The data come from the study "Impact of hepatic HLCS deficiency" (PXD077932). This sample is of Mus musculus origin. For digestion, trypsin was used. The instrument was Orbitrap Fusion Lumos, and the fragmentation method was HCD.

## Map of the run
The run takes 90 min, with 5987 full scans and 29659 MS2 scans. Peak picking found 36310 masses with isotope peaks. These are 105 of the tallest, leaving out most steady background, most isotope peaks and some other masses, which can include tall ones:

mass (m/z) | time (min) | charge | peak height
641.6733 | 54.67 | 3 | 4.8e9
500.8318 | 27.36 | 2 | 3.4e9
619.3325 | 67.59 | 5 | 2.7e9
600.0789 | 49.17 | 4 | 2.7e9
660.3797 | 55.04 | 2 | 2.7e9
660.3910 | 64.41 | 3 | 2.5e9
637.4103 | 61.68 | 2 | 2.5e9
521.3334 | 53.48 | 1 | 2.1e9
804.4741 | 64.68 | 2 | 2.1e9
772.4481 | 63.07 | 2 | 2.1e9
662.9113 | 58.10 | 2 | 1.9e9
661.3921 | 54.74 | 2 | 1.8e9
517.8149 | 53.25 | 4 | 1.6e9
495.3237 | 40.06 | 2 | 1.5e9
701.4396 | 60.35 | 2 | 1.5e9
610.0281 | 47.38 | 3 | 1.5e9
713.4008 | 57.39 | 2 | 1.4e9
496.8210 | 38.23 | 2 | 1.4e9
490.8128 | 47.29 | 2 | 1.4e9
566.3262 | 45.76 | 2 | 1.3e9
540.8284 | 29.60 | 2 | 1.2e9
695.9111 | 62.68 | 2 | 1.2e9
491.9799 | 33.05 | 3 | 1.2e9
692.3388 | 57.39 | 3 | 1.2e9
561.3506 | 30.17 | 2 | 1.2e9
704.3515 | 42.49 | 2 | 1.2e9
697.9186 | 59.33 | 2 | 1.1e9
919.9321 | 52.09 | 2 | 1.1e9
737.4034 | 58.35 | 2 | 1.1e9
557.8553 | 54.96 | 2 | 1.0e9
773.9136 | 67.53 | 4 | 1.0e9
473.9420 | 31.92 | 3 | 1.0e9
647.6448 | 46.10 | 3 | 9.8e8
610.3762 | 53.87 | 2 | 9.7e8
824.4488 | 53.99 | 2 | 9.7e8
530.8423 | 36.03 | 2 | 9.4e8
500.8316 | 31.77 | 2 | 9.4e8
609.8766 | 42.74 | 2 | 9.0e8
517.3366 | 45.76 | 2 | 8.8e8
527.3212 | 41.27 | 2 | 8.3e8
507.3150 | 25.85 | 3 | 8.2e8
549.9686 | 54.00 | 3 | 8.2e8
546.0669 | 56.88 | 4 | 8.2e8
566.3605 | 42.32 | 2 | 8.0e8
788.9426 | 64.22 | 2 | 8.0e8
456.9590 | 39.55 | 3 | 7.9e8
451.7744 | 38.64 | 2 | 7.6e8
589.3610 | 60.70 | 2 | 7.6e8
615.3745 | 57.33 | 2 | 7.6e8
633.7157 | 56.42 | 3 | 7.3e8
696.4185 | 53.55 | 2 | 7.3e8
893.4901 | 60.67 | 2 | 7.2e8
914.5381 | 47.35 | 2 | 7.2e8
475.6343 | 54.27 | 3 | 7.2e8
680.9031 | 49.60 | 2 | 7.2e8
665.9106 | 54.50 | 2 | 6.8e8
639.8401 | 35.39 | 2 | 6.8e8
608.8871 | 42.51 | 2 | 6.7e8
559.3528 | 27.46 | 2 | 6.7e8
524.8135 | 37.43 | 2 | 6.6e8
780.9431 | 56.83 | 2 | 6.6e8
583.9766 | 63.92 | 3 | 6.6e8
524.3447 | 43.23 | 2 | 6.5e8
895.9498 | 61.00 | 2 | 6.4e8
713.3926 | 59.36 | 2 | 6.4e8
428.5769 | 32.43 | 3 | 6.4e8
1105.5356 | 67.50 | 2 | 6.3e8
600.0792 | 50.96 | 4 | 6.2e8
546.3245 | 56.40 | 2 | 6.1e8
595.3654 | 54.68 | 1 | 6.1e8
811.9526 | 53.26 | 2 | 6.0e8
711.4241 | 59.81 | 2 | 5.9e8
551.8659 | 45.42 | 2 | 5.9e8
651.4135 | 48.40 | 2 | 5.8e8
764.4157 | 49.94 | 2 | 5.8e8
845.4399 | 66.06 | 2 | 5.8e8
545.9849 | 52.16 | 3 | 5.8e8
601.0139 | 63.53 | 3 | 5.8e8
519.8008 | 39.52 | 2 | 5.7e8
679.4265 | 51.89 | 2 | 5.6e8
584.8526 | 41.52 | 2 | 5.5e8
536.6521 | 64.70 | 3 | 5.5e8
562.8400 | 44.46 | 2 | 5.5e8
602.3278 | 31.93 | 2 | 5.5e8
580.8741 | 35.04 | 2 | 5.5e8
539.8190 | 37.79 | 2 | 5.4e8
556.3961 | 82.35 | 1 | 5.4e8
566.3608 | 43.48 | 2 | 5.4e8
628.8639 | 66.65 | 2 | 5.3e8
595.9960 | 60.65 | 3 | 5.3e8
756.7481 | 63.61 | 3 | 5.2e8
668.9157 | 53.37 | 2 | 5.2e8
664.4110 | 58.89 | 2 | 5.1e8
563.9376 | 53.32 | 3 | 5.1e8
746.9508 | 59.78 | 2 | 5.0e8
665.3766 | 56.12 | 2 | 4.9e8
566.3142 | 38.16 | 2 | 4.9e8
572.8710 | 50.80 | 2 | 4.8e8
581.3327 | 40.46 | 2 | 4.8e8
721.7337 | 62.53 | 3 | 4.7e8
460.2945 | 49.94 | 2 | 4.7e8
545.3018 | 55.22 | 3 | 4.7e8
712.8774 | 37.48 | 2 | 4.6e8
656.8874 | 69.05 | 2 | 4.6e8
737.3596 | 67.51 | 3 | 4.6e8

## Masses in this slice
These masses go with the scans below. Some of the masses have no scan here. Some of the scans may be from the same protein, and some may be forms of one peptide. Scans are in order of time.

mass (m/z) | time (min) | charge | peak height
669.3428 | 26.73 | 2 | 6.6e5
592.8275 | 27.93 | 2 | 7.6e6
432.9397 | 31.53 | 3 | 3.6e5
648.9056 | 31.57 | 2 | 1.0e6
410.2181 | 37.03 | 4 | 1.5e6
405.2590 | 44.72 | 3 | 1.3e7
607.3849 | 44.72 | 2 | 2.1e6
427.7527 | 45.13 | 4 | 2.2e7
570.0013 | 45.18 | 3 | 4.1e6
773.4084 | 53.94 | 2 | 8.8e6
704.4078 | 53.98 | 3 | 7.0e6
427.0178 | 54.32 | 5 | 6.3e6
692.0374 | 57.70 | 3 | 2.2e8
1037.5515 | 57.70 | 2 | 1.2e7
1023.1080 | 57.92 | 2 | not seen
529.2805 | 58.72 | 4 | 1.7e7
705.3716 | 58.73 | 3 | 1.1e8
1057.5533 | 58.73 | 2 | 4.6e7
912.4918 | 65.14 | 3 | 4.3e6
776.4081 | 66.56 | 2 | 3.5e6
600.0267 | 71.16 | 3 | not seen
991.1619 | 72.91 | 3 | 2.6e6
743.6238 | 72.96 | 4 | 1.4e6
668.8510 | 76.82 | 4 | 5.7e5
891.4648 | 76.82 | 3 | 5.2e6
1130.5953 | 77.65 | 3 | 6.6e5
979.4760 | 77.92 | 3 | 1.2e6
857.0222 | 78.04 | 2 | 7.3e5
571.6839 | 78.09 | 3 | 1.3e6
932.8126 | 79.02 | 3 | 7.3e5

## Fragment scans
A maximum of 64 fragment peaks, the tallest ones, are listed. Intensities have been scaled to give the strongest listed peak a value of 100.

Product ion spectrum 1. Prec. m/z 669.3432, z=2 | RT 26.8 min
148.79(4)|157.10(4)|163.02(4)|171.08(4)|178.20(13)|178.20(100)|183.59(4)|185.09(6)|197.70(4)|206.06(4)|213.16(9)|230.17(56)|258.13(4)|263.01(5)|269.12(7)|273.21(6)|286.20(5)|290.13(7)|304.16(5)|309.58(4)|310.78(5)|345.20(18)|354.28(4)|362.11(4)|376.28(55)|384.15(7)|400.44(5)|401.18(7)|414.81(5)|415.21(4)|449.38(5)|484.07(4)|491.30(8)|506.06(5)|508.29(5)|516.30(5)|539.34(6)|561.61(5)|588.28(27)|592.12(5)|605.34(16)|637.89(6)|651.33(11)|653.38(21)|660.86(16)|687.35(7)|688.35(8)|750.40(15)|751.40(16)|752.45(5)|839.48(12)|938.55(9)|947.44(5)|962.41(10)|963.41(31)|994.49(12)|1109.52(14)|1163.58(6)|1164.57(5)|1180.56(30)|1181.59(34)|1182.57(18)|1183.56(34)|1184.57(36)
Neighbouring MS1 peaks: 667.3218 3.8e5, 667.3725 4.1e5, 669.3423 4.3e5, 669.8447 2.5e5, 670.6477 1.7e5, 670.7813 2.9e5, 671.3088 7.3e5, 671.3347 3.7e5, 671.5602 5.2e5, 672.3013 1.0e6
Assignment: (tmt)-DQDVC(cam)DK(tmt)
Probability correct: 0.98
Other candidates: none
Source protein: Putative pre-mRNA-splicing factor ATP-dependent RNA helicase DHX32 (Dhx32, Q8BZS9)
Interpreted peaks: 230.17 tag ion, 345.20 b1, 376.28 y1, 491.30 y2, 588.28 b3, 651.33 y3, 687.35 b4, 750.40 y4, 962.41 b6

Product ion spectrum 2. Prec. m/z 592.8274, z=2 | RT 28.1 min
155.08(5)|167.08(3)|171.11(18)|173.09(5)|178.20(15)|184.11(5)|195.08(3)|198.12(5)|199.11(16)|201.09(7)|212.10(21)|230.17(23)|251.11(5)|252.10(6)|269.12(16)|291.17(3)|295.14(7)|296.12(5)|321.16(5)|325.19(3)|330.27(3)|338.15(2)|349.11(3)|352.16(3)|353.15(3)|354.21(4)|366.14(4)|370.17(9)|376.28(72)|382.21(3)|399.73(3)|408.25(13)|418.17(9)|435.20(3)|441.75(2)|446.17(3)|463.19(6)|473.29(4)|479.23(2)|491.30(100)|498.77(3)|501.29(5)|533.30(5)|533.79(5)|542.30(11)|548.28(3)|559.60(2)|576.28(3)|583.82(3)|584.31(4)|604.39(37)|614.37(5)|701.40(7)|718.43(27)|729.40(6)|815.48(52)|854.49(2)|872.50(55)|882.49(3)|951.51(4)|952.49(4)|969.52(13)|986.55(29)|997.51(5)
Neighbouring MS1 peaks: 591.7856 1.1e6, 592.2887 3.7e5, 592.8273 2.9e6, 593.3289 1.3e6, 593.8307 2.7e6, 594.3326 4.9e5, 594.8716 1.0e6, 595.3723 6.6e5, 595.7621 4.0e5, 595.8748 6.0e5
Assignment: TPNGPNIDK(tmt)
Probability correct: 0.99
Other candidates: none
Source protein: Heat shock protein 105 kDa (Hsph1, Q61699)
Interpreted peaks: 155.08 int GP, 171.11 a2, 184.11 int PN-CO, 199.11 b2, 212.10 int PN, 230.17 tag ion, 269.12 int PNG, 295.14 b3-H2O, 296.12 b3-NH3, 325.19 int PNI, 352.16 b4-H2O, 353.15 b4-NH3, 370.17 b4, 376.28 y1, 382.21 int GPNI, 399.73 y5-NH3^2+, 408.25 y5^2+, 473.29 y2-H2O, 491.30 y2, 533.30 y8-H2O^2+, 533.79 y8-NH3^2+, 542.30 y8^2+, 583.82 parent-H2O^2+, 584.31 parent-NH3^2+, 604.39 y3, 701.40 y4-NH3, 718.43 y4, 815.48 y5, 854.49 y6-H2O, 872.50 y6, 969.52 y7-NH3, 986.55 y7

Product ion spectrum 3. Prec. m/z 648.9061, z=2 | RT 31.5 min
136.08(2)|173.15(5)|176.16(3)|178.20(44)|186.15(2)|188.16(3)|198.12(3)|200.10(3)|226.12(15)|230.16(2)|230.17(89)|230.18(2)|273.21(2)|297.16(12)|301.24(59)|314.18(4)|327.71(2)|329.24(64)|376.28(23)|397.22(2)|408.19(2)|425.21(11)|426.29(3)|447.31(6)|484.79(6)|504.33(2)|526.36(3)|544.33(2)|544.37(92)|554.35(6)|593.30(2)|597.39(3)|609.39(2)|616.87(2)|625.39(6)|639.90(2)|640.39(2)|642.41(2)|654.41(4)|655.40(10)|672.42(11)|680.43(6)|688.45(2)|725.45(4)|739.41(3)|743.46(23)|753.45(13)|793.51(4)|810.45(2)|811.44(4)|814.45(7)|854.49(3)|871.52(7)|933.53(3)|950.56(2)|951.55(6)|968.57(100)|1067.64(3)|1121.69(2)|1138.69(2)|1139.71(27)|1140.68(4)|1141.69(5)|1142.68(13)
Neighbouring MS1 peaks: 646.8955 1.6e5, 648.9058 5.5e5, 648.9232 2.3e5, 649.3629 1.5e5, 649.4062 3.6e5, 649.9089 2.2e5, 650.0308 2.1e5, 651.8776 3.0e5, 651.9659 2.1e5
Assignment: (tmt)-VPQAQPAK(tmt)
Probability correct: 0.99
Other candidates: none
Source protein: Double-stranded RNA-binding protein Staufen homolog 1 (Stau1, Q9Z108)
Interpreted peaks: 198.12 int PQ-CO, 200.10 int QA, 226.12 int PQ, 230.17 tag ion, 297.16 int PQA, 301.24 a1, 329.24 b1, 376.28 y1, 425.21 int PQAQ, 426.29 b2, 447.31 y2, 484.79 y7^2+, 526.36 a3, 544.37 y3, 554.35 b3, 593.30 int PQAQPA, 597.39 a4, 625.39 b4, 639.90 parent-H2O^2+, 640.39 parent-NH3^2+, 654.41 y4-H2O, 655.40 y4-NH3, 672.42 y4, 725.45 a5, 743.46 y5, 753.45 b5, 854.49 y6-NH3, 871.52 y6, 951.55 y7-NH3, 968.57 y7

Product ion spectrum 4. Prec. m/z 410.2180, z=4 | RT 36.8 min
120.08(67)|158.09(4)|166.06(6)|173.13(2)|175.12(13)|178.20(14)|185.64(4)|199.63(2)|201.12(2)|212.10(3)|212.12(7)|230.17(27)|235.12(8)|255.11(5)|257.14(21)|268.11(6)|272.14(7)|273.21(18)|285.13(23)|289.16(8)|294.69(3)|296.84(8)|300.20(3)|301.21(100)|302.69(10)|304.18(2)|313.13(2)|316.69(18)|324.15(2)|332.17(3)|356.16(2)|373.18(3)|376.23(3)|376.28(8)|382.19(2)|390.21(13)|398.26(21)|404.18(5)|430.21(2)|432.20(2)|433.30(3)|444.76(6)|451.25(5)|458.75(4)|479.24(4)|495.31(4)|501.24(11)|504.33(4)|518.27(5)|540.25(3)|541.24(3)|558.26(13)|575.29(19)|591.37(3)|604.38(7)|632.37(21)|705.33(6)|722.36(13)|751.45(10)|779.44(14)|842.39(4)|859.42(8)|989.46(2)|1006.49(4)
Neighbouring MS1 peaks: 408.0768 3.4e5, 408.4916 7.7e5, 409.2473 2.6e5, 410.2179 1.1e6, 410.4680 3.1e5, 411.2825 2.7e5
Assignment: (tmt)-APPHFHFGQTNR
Probability correct: 0.99
Other candidates: none
Source protein: Elongation factor 1-gamma (Eef1g, Q9D8N0)
Interpreted peaks: 120.08 imm F, 158.09 y1-NH3, 175.12 y1, 230.17 tag ion, 235.12 int PH, 257.14 int HF-CO, 272.14 y2-NH3, 273.21 a1, 285.13 int HF, 289.16 y2, 301.21 b1, 316.69 b4^2+, 332.17 int PPH, 373.18 y3-NH3, 382.19 int PHF, 390.21 y3, 398.26 b2, 430.21 y7^2+, 432.20 int FHF, 458.75 b6^2+, 479.24 int PPHF, 495.31 b3, 501.24 y4-NH3, 518.27 y4, 558.26 y5-NH3, 575.29 y5, 604.38 a4, 632.37 b4, 705.33 y6-NH3, 722.36 y6, 751.45 a5, 779.44 b5, 842.39 y7-NH3, 859.42 y7, 989.46 y8-NH3, 1006.49 y8

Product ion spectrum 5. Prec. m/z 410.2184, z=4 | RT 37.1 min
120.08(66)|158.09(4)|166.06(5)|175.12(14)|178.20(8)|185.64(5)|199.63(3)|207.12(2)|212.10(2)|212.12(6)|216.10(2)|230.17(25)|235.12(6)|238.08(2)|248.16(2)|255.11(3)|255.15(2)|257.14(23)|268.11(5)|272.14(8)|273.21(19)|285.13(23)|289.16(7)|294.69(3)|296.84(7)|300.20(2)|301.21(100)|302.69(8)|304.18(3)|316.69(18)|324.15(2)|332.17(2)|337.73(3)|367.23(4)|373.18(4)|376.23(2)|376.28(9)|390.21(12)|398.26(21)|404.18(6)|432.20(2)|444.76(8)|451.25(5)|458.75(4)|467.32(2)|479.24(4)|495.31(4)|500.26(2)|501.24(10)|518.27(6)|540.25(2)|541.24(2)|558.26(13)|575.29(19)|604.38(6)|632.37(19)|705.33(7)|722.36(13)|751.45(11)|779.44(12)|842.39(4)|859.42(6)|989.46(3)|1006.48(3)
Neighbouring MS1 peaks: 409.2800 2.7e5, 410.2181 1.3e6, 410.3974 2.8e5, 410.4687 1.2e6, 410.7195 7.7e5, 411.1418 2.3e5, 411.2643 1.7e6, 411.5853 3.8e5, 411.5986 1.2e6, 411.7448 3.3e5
Same precursor as scan 4 and at about the same time. Recurring here: that scan's y1, y2, y3, y4, y5, y6, y7 and y8.
Assignment: (tmt)-APPHFHFGQTNR
Probability correct: 0.99
Other candidates: none
Source protein: Elongation factor 1-gamma (Eef1g, Q9D8N0)
Interpreted peaks: 120.08 imm F, 158.09 y1-NH3, 175.12 y1, 207.12 int PH-CO, 216.10 int TN, 230.17 tag ion, 235.12 int PH, 257.14 int HF-CO, 272.14 y2-NH3, 273.21 a1, 285.13 int HF, 289.16 y2, 301.21 b1, 316.69 b4^2+, 332.17 int PPH, 373.18 y3-NH3, 390.21 y3, 398.26 b2, 432.20 int FHF, 458.75 b6^2+, 467.32 a3, 479.24 int PPHF, 495.31 b3, 500.26 y4-H2O, 501.24 y4-NH3, 518.27 y4, 558.26 y5-NH3, 575.29 y5, 604.38 a4, 632.37 b4, 705.33 y6-NH3, 722.36 y6, 751.45 a5, 779.44 b5, 842.39 y7-NH3, 859.42 y7, 989.46 y8-NH3, 1006.48 y8

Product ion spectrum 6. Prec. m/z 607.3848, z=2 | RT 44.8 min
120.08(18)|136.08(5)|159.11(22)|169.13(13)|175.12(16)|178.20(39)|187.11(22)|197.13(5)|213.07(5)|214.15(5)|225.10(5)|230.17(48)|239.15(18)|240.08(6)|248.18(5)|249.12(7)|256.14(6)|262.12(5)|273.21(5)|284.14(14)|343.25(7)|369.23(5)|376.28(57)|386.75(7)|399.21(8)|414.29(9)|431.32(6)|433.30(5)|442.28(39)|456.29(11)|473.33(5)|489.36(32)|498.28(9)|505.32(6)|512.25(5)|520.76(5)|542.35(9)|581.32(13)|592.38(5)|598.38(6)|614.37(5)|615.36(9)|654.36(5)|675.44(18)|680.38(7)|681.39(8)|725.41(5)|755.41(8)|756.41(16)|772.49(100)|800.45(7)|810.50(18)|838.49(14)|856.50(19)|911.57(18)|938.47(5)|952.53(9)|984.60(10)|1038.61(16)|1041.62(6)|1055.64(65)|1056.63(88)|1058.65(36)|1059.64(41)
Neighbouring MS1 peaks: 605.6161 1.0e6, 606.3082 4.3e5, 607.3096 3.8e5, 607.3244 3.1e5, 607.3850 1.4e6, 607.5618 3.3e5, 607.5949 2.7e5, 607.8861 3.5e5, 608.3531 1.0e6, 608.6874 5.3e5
Assignment: SVVRPWIK(tmt)
Probability correct: 0.95
Other candidates: none
Source protein: Histidine ammonia-lyase (Hal, P35492)
Interpreted peaks: 159.11 a2, 187.11 b2, 230.17 tag ion, 376.28 y1, 386.75 y4^2+, 442.28 b4, 456.29 y5-NH3^2+, 489.36 y2, 598.38 parent-H2O^2+, 675.44 y3, 725.41 b6, 772.49 y4, 810.50 a7, 838.49 b7, 911.57 y5-NH3

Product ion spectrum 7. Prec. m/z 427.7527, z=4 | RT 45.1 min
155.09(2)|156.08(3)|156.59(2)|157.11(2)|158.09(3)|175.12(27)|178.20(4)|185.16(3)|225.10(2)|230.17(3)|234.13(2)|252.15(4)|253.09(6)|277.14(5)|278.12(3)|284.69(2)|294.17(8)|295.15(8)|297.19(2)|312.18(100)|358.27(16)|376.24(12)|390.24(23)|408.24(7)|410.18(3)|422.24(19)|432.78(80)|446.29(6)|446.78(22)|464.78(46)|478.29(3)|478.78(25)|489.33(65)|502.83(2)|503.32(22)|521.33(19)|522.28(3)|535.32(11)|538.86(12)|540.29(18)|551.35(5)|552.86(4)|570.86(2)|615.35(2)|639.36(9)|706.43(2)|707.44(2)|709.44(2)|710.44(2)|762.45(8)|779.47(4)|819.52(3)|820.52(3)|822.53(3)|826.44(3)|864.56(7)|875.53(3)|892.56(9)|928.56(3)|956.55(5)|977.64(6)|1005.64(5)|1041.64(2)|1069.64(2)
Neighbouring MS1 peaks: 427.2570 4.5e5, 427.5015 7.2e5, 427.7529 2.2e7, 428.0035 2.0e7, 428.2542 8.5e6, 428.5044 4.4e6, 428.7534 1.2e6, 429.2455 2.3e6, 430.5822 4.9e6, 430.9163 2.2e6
Assignment: (tmt)-M(ox)VRPGGLLVIDHR
Probability correct: 0.95
Other candidates: none
Source protein: Glycine N-methyltransferase (Gnmt, Q9QXF8)
Interpreted peaks: 156.59 y2^2+, 157.11 y1-H2O, 158.09 y1-NH3, 175.12 y1, 230.17 tag ion, 294.17 y2-H2O, 295.15 y2-NH3, 312.18 y2, 410.18 y3-NH3, 422.24 b6^2+, 478.78 b7^2+, 522.28 y4-H2O, 535.32 b8^2+, 540.29 y4, 615.35 b3-NH3, 639.36 y5, 779.47 b6-CH4SO, 826.44 b6-NH3, 892.56 b7-CH4SO, 928.56 a7, 956.55 b7, 1005.64 b8-CH4SO, 1041.64 a8, 1069.64 b8

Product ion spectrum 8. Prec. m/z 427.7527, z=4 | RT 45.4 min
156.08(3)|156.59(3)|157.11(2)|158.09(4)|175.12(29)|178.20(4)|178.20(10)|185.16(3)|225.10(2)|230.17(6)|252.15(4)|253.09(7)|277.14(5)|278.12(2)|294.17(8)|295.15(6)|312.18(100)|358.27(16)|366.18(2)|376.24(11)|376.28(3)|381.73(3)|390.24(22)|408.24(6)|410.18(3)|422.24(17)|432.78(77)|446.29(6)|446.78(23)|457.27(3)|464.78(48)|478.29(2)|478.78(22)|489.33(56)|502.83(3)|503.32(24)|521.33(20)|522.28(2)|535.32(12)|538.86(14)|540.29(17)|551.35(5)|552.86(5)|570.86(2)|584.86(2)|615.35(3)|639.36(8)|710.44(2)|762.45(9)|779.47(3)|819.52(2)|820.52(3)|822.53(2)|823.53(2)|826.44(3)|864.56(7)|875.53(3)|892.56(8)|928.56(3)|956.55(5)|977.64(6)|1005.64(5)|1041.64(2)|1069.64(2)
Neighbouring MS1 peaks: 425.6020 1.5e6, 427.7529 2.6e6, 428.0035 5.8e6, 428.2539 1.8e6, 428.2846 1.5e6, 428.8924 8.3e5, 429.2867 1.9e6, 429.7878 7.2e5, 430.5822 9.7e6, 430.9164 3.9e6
Same precursor as scan 7 and at about the same time. The peaks in common include that scan's b7^2+, b8, b8^2+, y1, y2, y2^2+, y4 and y5.
Assignment: (tmt)-M(ox)VRPGGLLVIDHR
Probability correct: 0.95
Other candidates: none
Source protein: Glycine N-methyltransferase (Gnmt, Q9QXF8)
Interpreted peaks: 156.59 y2^2+, 157.11 y1-H2O, 158.09 y1-NH3, 175.12 y1, 230.17 tag ion, 294.17 y2-H2O, 295.15 y2-NH3, 312.18 y2, 366.18 int IDH, 410.18 y3-NH3, 422.24 b6^2+, 478.78 b7^2+, 522.28 y4-H2O, 535.32 b8^2+, 540.29 y4, 584.86 b9^2+, 615.35 b3-NH3, 639.36 y5, 779.47 b6-CH4SO, 826.44 b6-NH3, 892.56 b7-CH4SO, 928.56 a7, 956.55 b7, 1005.64 b8-CH4SO, 1041.64 a8, 1069.64 b8

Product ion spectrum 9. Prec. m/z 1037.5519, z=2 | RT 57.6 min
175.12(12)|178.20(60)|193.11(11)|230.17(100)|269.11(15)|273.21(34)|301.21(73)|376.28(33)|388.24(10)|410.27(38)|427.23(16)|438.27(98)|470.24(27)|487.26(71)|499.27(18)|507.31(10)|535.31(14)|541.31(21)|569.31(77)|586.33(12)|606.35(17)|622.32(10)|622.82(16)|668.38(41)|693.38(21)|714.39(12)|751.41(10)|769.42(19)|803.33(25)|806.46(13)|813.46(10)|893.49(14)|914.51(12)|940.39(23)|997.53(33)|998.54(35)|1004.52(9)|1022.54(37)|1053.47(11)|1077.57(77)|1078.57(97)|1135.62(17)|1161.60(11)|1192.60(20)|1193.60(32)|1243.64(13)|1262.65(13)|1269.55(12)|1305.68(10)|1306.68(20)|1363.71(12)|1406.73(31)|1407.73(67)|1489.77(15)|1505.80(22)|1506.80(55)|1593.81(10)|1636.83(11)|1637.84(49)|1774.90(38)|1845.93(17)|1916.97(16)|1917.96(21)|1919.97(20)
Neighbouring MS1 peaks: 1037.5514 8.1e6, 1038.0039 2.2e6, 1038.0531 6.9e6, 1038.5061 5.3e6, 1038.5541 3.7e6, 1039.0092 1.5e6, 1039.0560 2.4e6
Assignment: (tmt)-AHMVTLDYTVQVPGTGR
Probability correct: 0.99
Other candidates: none
Source protein: Glycine N-methyltransferase (Gnmt, Q9QXF8)
Interpreted peaks: 175.12 y1, 230.17 tag ion, 269.11 int HM, 273.21 a1, 301.21 b1, 410.27 a2, 438.27 b2, 470.24 y5-NH3, 487.26 y5, 541.31 a3, 569.31 b3, 586.33 y6, 622.32 b9-H2O^2+, 668.38 b4, 714.39 y7, 751.41 b5-H2O, 769.42 b5, 813.46 y8, 914.51 y9, 997.53 b7, 998.54 b7 isotope, 1077.57 y10, 1078.57 y10 isotope, 1192.60 y11, 1243.64 b9-H2O, 1305.68 y12, 1406.73 y13, 1505.80 y14, 1636.83 y15

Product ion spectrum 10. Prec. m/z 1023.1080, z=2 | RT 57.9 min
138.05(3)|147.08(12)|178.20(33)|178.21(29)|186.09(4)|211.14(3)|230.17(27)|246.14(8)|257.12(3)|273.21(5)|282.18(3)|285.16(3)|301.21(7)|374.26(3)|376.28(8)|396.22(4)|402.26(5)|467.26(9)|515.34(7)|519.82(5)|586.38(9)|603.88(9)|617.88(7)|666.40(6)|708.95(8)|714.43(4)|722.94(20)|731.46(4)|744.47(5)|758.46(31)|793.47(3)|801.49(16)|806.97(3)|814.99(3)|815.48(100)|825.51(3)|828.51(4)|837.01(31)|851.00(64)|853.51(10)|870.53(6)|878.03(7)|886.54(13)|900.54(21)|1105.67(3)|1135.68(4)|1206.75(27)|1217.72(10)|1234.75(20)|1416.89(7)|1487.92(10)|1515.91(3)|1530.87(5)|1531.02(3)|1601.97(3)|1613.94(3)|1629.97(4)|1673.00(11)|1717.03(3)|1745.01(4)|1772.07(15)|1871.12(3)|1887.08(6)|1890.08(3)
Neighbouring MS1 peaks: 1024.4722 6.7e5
Assignment: (tmt)-ATLAQRPAPVPLANAVVQ
Probability correct: 0.99
Other candidates: none
Source protein: MYG1 exonuclease (Myg1, Q9JK81)
Interpreted peaks: 147.08 y1, 186.09 int AN, 211.14 int PL, 230.17 tag ion, 246.14 y2, 257.12 int ANA, 273.21 a1, 282.18 int PLA, 285.16 int NAV, 301.21 b1, 374.26 a2, 396.22 int PLAN, 402.26 b2, 467.26 int PLANA, 515.34 b3, 586.38 b4, 617.88 b10^2+, 666.40 b11^2+, 714.43 b5, 722.94 b12^2+, 758.46 b13^2+, 806.97 b14-NH3^2+, 815.48 b14^2+, 851.00 b15^2+, 853.51 b6-NH3, 870.53 b6, 900.54 b16^2+, 1135.68 b9, 1206.75 a10, 1217.72 b10-NH3, 1234.75 b10, 1487.92 a13, 1515.91 b13, 1530.87 y15, 1601.97 a14, 1629.97 b14, 1745.01 y17

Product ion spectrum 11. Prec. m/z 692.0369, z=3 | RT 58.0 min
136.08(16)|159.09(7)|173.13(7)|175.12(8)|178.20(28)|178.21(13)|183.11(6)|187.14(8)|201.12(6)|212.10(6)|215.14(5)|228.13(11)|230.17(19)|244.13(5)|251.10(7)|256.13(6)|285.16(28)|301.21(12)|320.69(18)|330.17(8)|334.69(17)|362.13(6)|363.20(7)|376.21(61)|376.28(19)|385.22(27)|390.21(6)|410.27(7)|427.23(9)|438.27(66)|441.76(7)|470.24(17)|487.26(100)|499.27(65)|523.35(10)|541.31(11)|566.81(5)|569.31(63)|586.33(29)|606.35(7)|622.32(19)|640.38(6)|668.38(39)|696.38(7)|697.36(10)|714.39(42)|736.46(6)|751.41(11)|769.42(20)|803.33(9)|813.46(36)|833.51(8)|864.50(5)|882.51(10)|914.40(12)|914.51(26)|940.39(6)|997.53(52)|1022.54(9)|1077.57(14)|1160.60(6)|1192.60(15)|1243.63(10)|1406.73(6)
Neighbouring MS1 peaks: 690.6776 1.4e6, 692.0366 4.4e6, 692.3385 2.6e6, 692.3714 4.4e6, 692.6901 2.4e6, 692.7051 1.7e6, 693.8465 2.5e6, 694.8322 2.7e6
The same neutral mass as scan 9, in a different charge state and at about the same time. The peaks in common include scan 9's y5, y6, y7, y8, y9, y10, y11 and y13.
Assignment: (tmt)-AHMVTLDYTVQVPGTGR
Probability correct: 0.99
Other candidates: none
Source protein: Glycine N-methyltransferase (Gnmt, Q9QXF8)
Interpreted peaks: 136.08 imm Y, 173.13 int VT-CO, 175.12 y1, 183.11 int VT-H2O, 187.14 int TL-CO, 201.12 int VT, 215.14 int TL, 228.13 int VQ, 230.17 tag ion, 244.13 y5^2+, 256.13 int PGT, 285.16 b3^2+, 301.21 b1, 330.17 int TLD, 334.69 b4^2+, 376.21 b5-H2O^2+, 385.22 b5^2+, 390.21 y4, 410.27 a2, 438.27 b2, 441.76 b6^2+, 470.24 y5-NH3, 487.26 y5, 499.27 b7^2+, 541.31 a3, 569.31 b3, 586.33 y6, 622.32 b9-H2O^2+, 640.38 a4, 668.38 b4, 696.38 y7-H2O, 697.36 y7-NH3, 714.39 y7, 751.41 b5-H2O, 769.42 b5, 813.46 y8, 864.50 b6-H2O, 882.51 b6, 914.51 y9, 997.53 b7, 1077.57 y10, 1160.60 b8, 1192.60 y11, 1243.63 b9-H2O, 1406.73 y13

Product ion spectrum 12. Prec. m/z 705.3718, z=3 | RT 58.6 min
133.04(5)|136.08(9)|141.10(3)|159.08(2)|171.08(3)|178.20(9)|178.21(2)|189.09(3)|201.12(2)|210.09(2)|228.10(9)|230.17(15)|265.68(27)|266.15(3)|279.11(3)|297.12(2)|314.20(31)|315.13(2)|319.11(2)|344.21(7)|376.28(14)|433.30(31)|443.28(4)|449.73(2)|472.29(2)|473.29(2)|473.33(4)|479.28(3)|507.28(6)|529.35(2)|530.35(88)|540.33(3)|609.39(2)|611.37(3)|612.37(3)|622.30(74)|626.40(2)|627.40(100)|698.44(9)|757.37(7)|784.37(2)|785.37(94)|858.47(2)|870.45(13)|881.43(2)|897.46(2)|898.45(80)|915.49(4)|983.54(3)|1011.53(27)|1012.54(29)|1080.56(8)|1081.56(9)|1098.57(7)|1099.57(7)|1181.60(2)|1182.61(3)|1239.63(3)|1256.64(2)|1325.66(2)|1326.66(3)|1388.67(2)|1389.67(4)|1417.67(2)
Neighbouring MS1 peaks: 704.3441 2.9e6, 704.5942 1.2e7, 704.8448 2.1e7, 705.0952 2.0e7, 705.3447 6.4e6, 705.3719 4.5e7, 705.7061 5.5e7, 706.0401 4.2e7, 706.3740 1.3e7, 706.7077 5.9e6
Assignment: (tmt)-NYDYILSTGC(cam)APPGK(tmt)
Probability correct: 0.99
Other candidates: none
Source protein: Glycine N-methyltransferase (Gnmt, Q9QXF8)
Interpreted peaks: 133.04 imm C(cam), 136.08 imm Y, 159.08 int TG, 171.08 int ST-H2O, 189.09 int ST, 201.12 int LS, 230.17 tag ion, 265.68 y3^2+, 266.15 int APP, 314.20 y4^2+, 319.11 int TGC(cam), 344.21 b1, 376.28 y1, 433.30 y2, 479.28 a2, 507.28 b2, 530.35 y3, 609.39 y4-H2O, 622.30 b3, 627.40 y4, 698.44 y5, 757.37 a4, 785.37 b4, 858.47 y6, 870.45 a5, 881.43 b5-NH3, 898.45 b5, 915.49 y7, 983.54 a6, 1011.53 b6, 1012.54 b6 isotope, 1080.56 b7-H2O, 1081.56 b7-H2O isotope, 1098.57 b7, 1099.57 b7 isotope, 1181.60 b8-H2O, 1256.64 b9

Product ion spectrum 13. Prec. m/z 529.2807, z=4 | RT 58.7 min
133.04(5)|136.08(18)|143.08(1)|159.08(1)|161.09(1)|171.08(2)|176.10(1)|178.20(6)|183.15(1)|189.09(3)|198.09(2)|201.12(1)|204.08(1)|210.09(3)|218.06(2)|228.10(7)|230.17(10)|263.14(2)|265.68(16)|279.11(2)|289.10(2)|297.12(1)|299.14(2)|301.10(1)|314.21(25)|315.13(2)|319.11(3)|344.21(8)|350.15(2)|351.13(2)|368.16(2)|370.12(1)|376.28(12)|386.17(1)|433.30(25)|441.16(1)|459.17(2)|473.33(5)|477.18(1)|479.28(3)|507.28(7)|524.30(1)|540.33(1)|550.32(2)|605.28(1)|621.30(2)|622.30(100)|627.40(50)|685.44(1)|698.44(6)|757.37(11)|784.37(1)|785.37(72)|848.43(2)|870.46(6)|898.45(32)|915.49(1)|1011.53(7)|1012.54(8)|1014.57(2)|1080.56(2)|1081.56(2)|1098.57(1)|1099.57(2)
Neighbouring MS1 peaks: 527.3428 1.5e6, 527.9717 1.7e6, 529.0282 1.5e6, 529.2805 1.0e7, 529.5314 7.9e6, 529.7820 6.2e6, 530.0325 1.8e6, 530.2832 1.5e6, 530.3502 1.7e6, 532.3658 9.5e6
Same neutral mass as scan 12, at another charge and at about the same time. The peaks in common include that scan's b7, y1, y2, y3^2+, y4, y4^2+, y5 and y7.
Assignment: (tmt)-NYDYILSTGC(cam)APPGK(tmt)
Probability correct: 0.99
Other candidates: none
Source protein: Glycine N-methyltransferase (Gnmt, Q9QXF8)
Interpreted peaks: 133.04 imm C(cam), 136.08 imm Y, 159.08 int TG, 161.09 int ST-CO, 171.08 int ST-H2O, 189.09 int ST, 201.12 int LS, 218.06 int GC(cam), 230.17 tag ion, 265.68 y3^2+, 289.10 int GC(cam)A, 301.10 int TGC(cam)-H2O, 314.21 y4^2+, 319.11 int TGC(cam), 344.21 b1, 376.28 y1, 433.30 y2, 479.28 a2, 507.28 b2, 605.28 b3-NH3, 622.30 b3, 627.40 y4, 698.44 y5, 757.37 a4, 785.37 b4, 870.46 a5, 898.45 b5, 915.49 y7, 1011.53 b6, 1012.54 b6 isotope, 1080.56 b7-H2O, 1081.56 b7-H2O isotope, 1098.57 b7, 1099.57 b7 isotope

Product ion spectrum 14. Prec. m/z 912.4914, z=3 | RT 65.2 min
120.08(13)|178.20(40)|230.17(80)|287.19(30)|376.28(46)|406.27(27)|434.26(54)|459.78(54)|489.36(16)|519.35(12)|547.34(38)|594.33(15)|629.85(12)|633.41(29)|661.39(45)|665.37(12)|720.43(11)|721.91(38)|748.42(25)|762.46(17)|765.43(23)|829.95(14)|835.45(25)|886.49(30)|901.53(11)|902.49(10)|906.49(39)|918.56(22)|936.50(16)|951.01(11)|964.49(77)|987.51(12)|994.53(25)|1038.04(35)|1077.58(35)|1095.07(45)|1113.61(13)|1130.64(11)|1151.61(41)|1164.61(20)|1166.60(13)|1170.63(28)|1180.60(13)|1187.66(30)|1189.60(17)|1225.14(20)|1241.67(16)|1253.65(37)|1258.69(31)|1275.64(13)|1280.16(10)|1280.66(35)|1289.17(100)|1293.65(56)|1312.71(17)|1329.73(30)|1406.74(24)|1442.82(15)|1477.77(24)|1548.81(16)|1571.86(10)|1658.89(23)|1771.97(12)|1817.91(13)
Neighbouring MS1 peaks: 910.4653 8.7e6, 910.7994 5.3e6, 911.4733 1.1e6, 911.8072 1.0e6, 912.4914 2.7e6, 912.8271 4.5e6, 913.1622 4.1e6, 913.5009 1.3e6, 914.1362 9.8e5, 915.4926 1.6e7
Assignment: (tmt)-GFLNSSELSELAAGPDREGSLK(tmt)
Probability correct: 0.99
Other candidates: none
Source protein: Elongation factor Ts, mitochondrial (Tsfm, Q9CZR8)
Interpreted peaks: 120.08 imm F, 230.17 tag ion, 287.19 b1, 376.28 y1, 406.27 a2, 434.26 b2, 459.78 y6^2+, 489.36 y2, 519.35 a3, 547.34 b3, 594.33 y9^2+, 629.85 y10^2+, 633.41 y4, 661.39 b4, 665.37 y11^2+, 720.43 a5, 721.91 y12^2+, 748.42 b5, 762.46 y5, 829.95 y14^2+, 835.45 b6, 886.49 y15^2+, 901.53 y6-NH3, 906.49 parent-H2O^3+, 918.56 y6, 936.50 a7, 951.01 y16^2+, 964.49 b7, 987.51 b17^2+, 994.53 y17^2+, 1038.04 y18^2+, 1077.58 b8, 1095.07 y19^2+, 1113.61 y8-NH3, 1130.64 y8, 1151.61 y20^2+, 1164.61 b9, 1170.63 y9-NH3, 1180.60 b21^2+, 1187.66 y9, 1225.14 y21^2+, 1241.67 y10-NH3, 1258.69 y10, 1275.64 b10-H2O, 1293.65 b10, 1312.71 y11-NH3, 1329.73 y11, 1406.74 b11, 1442.82 y12, 1477.77 b12, 1548.81 b13, 1571.86 y13, 1658.89 y14, 1771.97 y15, 1817.91 b16

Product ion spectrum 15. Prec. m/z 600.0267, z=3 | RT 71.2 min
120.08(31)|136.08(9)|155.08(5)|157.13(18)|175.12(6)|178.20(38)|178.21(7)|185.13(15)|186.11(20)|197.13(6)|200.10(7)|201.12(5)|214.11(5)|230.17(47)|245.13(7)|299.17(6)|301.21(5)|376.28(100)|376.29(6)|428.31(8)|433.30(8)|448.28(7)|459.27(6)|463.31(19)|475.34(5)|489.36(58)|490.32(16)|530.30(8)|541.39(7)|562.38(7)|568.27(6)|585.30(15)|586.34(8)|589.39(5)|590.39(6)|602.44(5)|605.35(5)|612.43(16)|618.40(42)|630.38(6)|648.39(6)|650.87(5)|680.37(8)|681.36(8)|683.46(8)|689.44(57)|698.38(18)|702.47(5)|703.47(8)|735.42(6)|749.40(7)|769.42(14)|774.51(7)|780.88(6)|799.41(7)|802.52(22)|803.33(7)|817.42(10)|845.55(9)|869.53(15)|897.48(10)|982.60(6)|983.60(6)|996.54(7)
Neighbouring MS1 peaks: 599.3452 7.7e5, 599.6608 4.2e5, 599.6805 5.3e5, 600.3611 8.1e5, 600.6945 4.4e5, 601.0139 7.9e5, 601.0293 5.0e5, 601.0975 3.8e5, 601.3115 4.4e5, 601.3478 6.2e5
Assignment: LASQANIAQVLAELK(tmt)
Probability correct: 0.99
Other candidates: none
Source protein: AP-1 complex subunit beta-1 (Ap1b1, O35643) (or a close relative)
Interpreted peaks: 157.13 a2, 185.13 b2, 200.10 int QA, 230.17 tag ion, 299.17 int ANI, 376.28 y1, 489.36 y2, 568.27 b6-NH3, 585.30 b6, 618.40 y3, 680.37 b7-H2O, 681.36 b7-NH3, 689.44 y4, 698.38 b7, 769.42 b8, 802.52 y5, 897.48 b9, 996.54 b10

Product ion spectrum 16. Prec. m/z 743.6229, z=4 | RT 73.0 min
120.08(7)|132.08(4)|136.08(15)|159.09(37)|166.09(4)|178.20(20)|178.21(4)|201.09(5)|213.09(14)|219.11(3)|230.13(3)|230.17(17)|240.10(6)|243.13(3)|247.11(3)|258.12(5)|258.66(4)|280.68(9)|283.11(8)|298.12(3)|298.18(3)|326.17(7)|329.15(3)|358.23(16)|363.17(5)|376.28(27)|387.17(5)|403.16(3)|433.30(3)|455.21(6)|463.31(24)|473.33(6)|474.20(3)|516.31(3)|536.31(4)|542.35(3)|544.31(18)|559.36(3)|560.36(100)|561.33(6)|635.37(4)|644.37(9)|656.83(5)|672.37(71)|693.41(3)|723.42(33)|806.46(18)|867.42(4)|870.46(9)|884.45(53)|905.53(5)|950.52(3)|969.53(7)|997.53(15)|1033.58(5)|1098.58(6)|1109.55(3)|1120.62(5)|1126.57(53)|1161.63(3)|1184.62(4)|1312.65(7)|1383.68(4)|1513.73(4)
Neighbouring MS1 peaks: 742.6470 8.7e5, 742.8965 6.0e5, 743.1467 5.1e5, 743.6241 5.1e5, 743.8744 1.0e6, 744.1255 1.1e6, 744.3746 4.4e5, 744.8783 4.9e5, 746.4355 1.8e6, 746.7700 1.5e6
Assignment: (tmt)-QWQPDIEWAEQFSGAVM(ox)YPSK(tmt)
Probability correct: 0.99
Other candidates: none
Source protein: NADH dehydrogenase [ubiquinone] iron-sulfur protein 2, mitochondrial (Ndufs2, Q91WD5)
Interpreted peaks: 120.08 imm F, 136.08 imm Y, 159.09 imm W, 201.09 int AE, 213.09 int PD, 230.13 int WA-CO, 230.17 tag ion, 243.13 int IE, 247.11 int VM(ox), 258.12 int WA, 280.68 y3^2+, 326.17 int PDI, 329.15 int AEQ, 358.23 b1, 363.17 int QFS, 376.28 y1, 387.17 int EWA, 455.21 int PDIE, 463.31 y2, 516.31 a2, 542.35 y3-H2O, 544.31 b2, 560.36 y3, 644.37 a3, 672.37 b3, 723.42 y4, 806.46 y5-CH4SO, 867.42 b5-NH3, 870.46 y5, 884.45 b5, 905.53 y6-CH4SO, 969.53 y6, 997.53 b6, 1033.58 y8-CH4SO, 1098.58 a7, 1109.55 b7-NH3, 1120.62 y9-CH4SO, 1126.57 b7, 1184.62 y9, 1312.65 b8, 1383.68 b9

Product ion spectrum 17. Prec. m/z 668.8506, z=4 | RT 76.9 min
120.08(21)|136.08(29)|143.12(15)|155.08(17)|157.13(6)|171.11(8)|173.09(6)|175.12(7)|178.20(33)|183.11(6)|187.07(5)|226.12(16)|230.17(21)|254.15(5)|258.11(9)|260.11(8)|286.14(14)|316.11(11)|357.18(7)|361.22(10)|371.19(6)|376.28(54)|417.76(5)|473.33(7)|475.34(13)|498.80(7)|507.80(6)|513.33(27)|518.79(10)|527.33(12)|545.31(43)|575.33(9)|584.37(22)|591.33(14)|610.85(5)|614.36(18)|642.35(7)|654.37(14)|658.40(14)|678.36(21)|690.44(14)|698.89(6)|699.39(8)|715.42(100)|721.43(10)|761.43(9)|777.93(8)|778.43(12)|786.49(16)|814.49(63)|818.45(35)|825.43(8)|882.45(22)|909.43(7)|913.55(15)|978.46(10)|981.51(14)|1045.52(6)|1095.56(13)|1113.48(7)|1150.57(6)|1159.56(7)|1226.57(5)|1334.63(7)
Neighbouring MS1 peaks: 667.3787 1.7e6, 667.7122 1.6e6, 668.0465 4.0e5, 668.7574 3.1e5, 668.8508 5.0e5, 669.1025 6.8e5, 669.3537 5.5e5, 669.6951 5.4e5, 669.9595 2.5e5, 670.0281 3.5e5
Assignment: (tmt)-TVDIGVVTAEDALNYGFSGVM(ox)LR
Probability correct: 0.99
Other candidates: none
Source protein: NADH dehydrogenase [ubiquinone] iron-sulfur protein 2, mitochondrial (Ndufs2, Q91WD5)
Interpreted peaks: 120.08 imm F, 136.08 imm Y, 175.12 y1, 230.17 tag ion, 286.14 int DIG, 316.11 int AED, 527.33 y5-CH4SO, 545.31 b3, 591.33 y5, 614.36 y6-CH4SO, 658.40 b4, 678.36 y6, 715.42 b5, 761.43 y7-CH4SO, 786.49 a6, 814.49 b6, 818.45 y8-CH4SO, 825.43 y7, 882.45 y8, 913.55 b7, 981.51 y9-CH4SO, 1045.52 y9, 1095.56 y10-CH4SO, 1159.56 y10

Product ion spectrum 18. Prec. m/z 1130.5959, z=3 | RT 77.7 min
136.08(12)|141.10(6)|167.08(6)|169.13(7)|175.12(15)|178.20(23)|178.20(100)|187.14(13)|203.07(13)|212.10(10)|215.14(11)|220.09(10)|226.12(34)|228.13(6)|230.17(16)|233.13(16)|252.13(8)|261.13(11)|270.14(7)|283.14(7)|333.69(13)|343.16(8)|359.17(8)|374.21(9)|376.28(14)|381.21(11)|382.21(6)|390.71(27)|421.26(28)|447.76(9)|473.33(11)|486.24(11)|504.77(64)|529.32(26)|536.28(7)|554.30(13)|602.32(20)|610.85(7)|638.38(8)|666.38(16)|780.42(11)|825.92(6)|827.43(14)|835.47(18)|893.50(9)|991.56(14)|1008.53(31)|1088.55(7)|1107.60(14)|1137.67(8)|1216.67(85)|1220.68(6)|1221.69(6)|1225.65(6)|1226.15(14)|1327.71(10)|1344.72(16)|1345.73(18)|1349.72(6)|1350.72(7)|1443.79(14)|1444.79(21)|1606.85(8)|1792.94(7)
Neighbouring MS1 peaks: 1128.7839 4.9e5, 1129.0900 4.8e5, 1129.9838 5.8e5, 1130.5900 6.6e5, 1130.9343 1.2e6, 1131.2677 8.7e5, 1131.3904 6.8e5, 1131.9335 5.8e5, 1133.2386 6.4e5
Assignment: M(ox)LPQPYLLDPSITLGQYVQPQGVTVVDFVR
Probability correct: 0.90
Other candidates: none
Source protein: Elongation factor Ts, mitochondrial (Tsfm, Q9CZR8)
Interpreted peaks: 136.08 imm Y, 175.12 y1, 233.13 a2, 261.13 b2, 283.14 int PQG, 374.21 int PYL, 382.21 int PQGV, 421.26 y3, 486.24 b4, 536.28 y4, 602.32 int PYLLD, 835.47 y7, 991.56 y9, 1216.67 y11, 1327.71 y12-NH3, 1344.72 y12, 1345.73 y12 isotope, 1443.79 y13, 1444.79 y13 isotope, 1606.85 y14

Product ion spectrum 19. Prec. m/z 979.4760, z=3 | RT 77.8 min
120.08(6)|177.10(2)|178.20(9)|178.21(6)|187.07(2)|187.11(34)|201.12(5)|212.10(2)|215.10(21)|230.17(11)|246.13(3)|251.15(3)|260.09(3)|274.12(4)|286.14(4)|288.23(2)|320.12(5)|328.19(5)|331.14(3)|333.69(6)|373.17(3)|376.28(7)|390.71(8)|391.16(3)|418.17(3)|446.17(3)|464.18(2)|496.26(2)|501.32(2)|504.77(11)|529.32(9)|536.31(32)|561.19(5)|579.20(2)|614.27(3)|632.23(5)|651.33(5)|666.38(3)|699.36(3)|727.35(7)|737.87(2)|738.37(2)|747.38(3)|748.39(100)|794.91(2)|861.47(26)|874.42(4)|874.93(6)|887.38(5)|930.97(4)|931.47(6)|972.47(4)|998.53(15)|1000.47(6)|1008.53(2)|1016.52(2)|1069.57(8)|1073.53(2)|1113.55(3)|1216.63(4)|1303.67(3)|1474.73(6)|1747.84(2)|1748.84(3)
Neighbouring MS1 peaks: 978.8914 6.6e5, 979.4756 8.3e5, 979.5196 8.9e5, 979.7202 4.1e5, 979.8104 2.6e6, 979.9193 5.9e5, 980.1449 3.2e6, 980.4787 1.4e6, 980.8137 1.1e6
Assignment: DVLSGDGFDAVIC(cam)LGNSFAHLPDC(cam)K(tmt)
Probability correct: 0.99
Other candidates: none
Source protein: Glycine N-methyltransferase (Gnmt, Q9QXF8)
Interpreted peaks: 120.08 imm F, 187.07 int DA, 187.11 a2, 201.12 int LS, 215.10 b2, 230.17 tag ion, 246.13 int IC(cam)-CO, 251.15 int HL, 260.09 int SGD, 274.12 int IC(cam), 286.14 int DAV, 320.12 int DGF, 328.19 b3, 331.14 int C(cam)LG, 373.17 int LSGD, 376.28 y1, 391.16 int GFDA, 536.31 y2, 651.33 y3, 737.87 y11^2+, 738.37 y11^2+ isotope, 748.39 y4, 861.47 y5, 874.42 y13^2+, 874.93 y13^2+ isotope, 930.97 y14^2+, 931.47 y14^2+ isotope, 998.53 y6, 1069.57 y7, 1073.53 y17^2+, 1216.63 y8, 1303.67 y9, 1474.73 y11, 1747.84 y13, 1748.84 y13 isotope

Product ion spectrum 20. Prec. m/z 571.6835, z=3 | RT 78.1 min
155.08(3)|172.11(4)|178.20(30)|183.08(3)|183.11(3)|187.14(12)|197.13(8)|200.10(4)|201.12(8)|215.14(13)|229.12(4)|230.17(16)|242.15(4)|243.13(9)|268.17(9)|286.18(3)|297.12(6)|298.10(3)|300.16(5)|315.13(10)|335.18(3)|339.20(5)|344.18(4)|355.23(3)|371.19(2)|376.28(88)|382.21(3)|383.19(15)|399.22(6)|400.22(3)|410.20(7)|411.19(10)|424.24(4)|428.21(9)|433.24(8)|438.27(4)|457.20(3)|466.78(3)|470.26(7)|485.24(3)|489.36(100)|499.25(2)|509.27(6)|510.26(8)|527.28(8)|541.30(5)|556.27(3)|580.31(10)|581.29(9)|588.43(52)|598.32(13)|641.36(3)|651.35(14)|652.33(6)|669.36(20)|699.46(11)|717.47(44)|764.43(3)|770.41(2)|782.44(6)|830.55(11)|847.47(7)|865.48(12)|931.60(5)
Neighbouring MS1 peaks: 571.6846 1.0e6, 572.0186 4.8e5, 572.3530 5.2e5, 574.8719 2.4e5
Assignment: QADIVAALTLEVLK(tmt)
Probability correct: 0.99
Other candidates: none
Source protein: Histidine ammonia-lyase (Hal, P35492)
Interpreted peaks: 172.11 a2, 183.08 b2-NH3, 187.14 int LT-CO, 197.13 int LT-H2O, 200.10 b2, 201.12 int DI-CO, 215.14 int LT, 229.12 int DI, 230.17 tag ion, 242.15 int VAA, 243.13 int LE, 268.17 int ALT-H2O, 286.18 int ALT, 297.12 b3-H2O, 298.10 b3-NH3, 300.16 int ADI, 315.13 b3, 344.18 int TLE, 355.23 int IVAA, 376.28 y1, 399.22 int ADIV, 400.22 a4, 410.20 b4-H2O, 411.19 b4-NH3, 428.21 b4, 489.36 y2, 509.27 b5-H2O, 510.26 b5-NH3, 527.28 b5, 580.31 b6-H2O, 581.29 b6-NH3, 588.43 y3, 598.32 b6, 641.36 a7, 651.35 b7-H2O, 652.33 b7-NH3, 669.36 b7, 699.46 y4-H2O, 717.47 y4, 764.43 b8-H2O, 782.44 b8, 830.55 y5, 865.48 b9-H2O, 931.60 y6

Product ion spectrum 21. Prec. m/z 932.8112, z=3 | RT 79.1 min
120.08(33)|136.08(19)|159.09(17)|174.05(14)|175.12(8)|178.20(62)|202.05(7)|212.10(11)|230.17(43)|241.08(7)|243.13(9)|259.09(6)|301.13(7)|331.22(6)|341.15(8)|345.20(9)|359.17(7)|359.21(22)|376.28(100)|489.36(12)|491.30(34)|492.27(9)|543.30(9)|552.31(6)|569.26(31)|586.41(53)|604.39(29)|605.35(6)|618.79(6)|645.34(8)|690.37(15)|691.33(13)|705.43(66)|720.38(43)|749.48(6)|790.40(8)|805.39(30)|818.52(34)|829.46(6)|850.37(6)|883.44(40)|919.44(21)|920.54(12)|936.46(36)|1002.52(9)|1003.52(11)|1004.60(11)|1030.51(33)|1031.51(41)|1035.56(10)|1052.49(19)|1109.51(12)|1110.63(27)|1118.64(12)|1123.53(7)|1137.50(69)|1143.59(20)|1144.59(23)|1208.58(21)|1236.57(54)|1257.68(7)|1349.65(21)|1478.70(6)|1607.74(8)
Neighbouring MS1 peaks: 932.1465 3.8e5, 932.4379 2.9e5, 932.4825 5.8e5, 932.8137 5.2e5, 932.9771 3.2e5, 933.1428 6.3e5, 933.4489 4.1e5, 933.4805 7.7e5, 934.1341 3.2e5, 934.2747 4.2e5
Assignment: (tmt)-EPSFDNW(diox)VIEEANWLTLDK(tmt)
Probability correct: 0.90
Other candidates: none
Source protein: Glycine N-methyltransferase (Gnmt, Q9QXF8)
Interpreted peaks: 120.08 imm F, 159.09 imm W, 230.17 tag ion, 241.08 int EE-H2O, 243.13 int IE, 259.09 int EE, 301.13 int NW, 331.22 a1, 359.21 b1, 376.28 y1, 491.30 y2, 543.30 b3, 604.39 y3, 690.37 b4, 705.43 y4, 805.39 b5, 818.52 y5, 919.44 b6, 1004.60 y6, 1109.51 a7, 1118.64 y7, 1137.50 b7, 1208.58 a8, 1236.57 b8, 1349.65 b9, 1478.70 b10, 1607.74 b11

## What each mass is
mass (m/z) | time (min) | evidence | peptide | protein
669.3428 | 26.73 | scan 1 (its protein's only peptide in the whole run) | (tmt)-DQDVC(cam)DK(tmt) | Dhx32 (rests on one peptide)
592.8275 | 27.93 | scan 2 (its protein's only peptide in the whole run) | TPNGPNIDK(tmt) | Hsph1 (rests on one peptide)
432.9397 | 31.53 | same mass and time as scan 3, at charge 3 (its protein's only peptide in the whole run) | (tmt)-VPQAQPAK(tmt) | Stau1 (rests on one peptide)
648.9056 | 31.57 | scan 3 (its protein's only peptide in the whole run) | (tmt)-VPQAQPAK(tmt) | Stau1 (rests on one peptide)
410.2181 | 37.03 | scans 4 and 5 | (tmt)-APPHFHFGQTNR | Eef1g
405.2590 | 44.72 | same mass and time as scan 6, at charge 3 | SVVRPWIK(tmt) | Hal
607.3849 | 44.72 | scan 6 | SVVRPWIK(tmt) | Hal
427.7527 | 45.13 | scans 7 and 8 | (tmt)-M(ox)VRPGGLLVIDHR | Gnmt
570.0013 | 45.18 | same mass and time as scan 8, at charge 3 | (tmt)-M(ox)VRPGGLLVIDHR | Gnmt
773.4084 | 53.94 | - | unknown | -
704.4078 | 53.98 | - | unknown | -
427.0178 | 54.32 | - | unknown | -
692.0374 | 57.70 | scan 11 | (tmt)-AHMVTLDYTVQVPGTGR | Gnmt
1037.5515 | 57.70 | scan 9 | (tmt)-AHMVTLDYTVQVPGTGR | Gnmt
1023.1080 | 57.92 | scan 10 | (tmt)-ATLAQRPAPVPLANAVVQ | Myg1
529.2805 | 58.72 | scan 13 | (tmt)-NYDYILSTGC(cam)APPGK(tmt) | Gnmt
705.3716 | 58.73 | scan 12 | (tmt)-NYDYILSTGC(cam)APPGK(tmt) | Gnmt
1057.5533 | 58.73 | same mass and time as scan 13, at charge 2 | (tmt)-NYDYILSTGC(cam)APPGK(tmt) | Gnmt
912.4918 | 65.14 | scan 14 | (tmt)-GFLNSSELSELAAGPDREGSLK(tmt) | Tsfm
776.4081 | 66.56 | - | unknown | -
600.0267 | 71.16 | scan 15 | LASQANIAQVLAELK(tmt) | Ap1b1 (or a close relative)
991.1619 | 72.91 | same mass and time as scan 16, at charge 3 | (tmt)-QWQPDIEWAEQFSGAVM(ox)YPSK(tmt) | Ndufs2
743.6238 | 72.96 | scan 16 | (tmt)-QWQPDIEWAEQFSGAVM(ox)YPSK(tmt) | Ndufs2
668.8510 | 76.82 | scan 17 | (tmt)-TVDIGVVTAEDALNYGFSGVM(ox)LR | Ndufs2
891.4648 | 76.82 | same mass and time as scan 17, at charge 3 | (tmt)-TVDIGVVTAEDALNYGFSGVM(ox)LR | Ndufs2
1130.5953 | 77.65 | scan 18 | M(ox)LPQPYLLDPSITLGQYVQPQGVTVVDFVR | Tsfm
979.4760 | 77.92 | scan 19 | DVLSGDGFDAVIC(cam)LGNSFAHLPDC(cam)K(tmt) | Gnmt
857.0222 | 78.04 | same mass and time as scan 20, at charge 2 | QADIVAALTLEVLK(tmt) | Hal
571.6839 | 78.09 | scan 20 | QADIVAALTLEVLK(tmt) | Hal
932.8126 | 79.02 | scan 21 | (tmt)-EPSFDNW(diox)VIEEANWLTLDK(tmt) | Gnmt

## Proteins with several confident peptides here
- Scans 6 and 20: 2 peptides of Histidine ammonia-lyase (Hal, P35492). These scans cover residues 329-342 and 585-592 of its 657 residues.
- Scans 7, 8, 9, 11, 12, 13, 19 and 21: 5 peptides of Glycine N-methyltransferase (Gnmt, Q9QXF8). These scans cover residues 105-148, 164-191 and 214-230 of its 293 residues.
- Scans 14 and 18: 2 peptides of Elongation factor Ts, mitochondrial (Tsfm, Q9CZR8). These scans cover residues 161-182 and 282-311 of its 324 residues.
- Scans 16 and 17: 2 peptides of NADH dehydrogenase [ubiquinone] iron-sulfur protein 2, mitochondrial (Ndufs2, Q91WD5). These scans cover residues 36-56 and 272-294 of its 463 residues.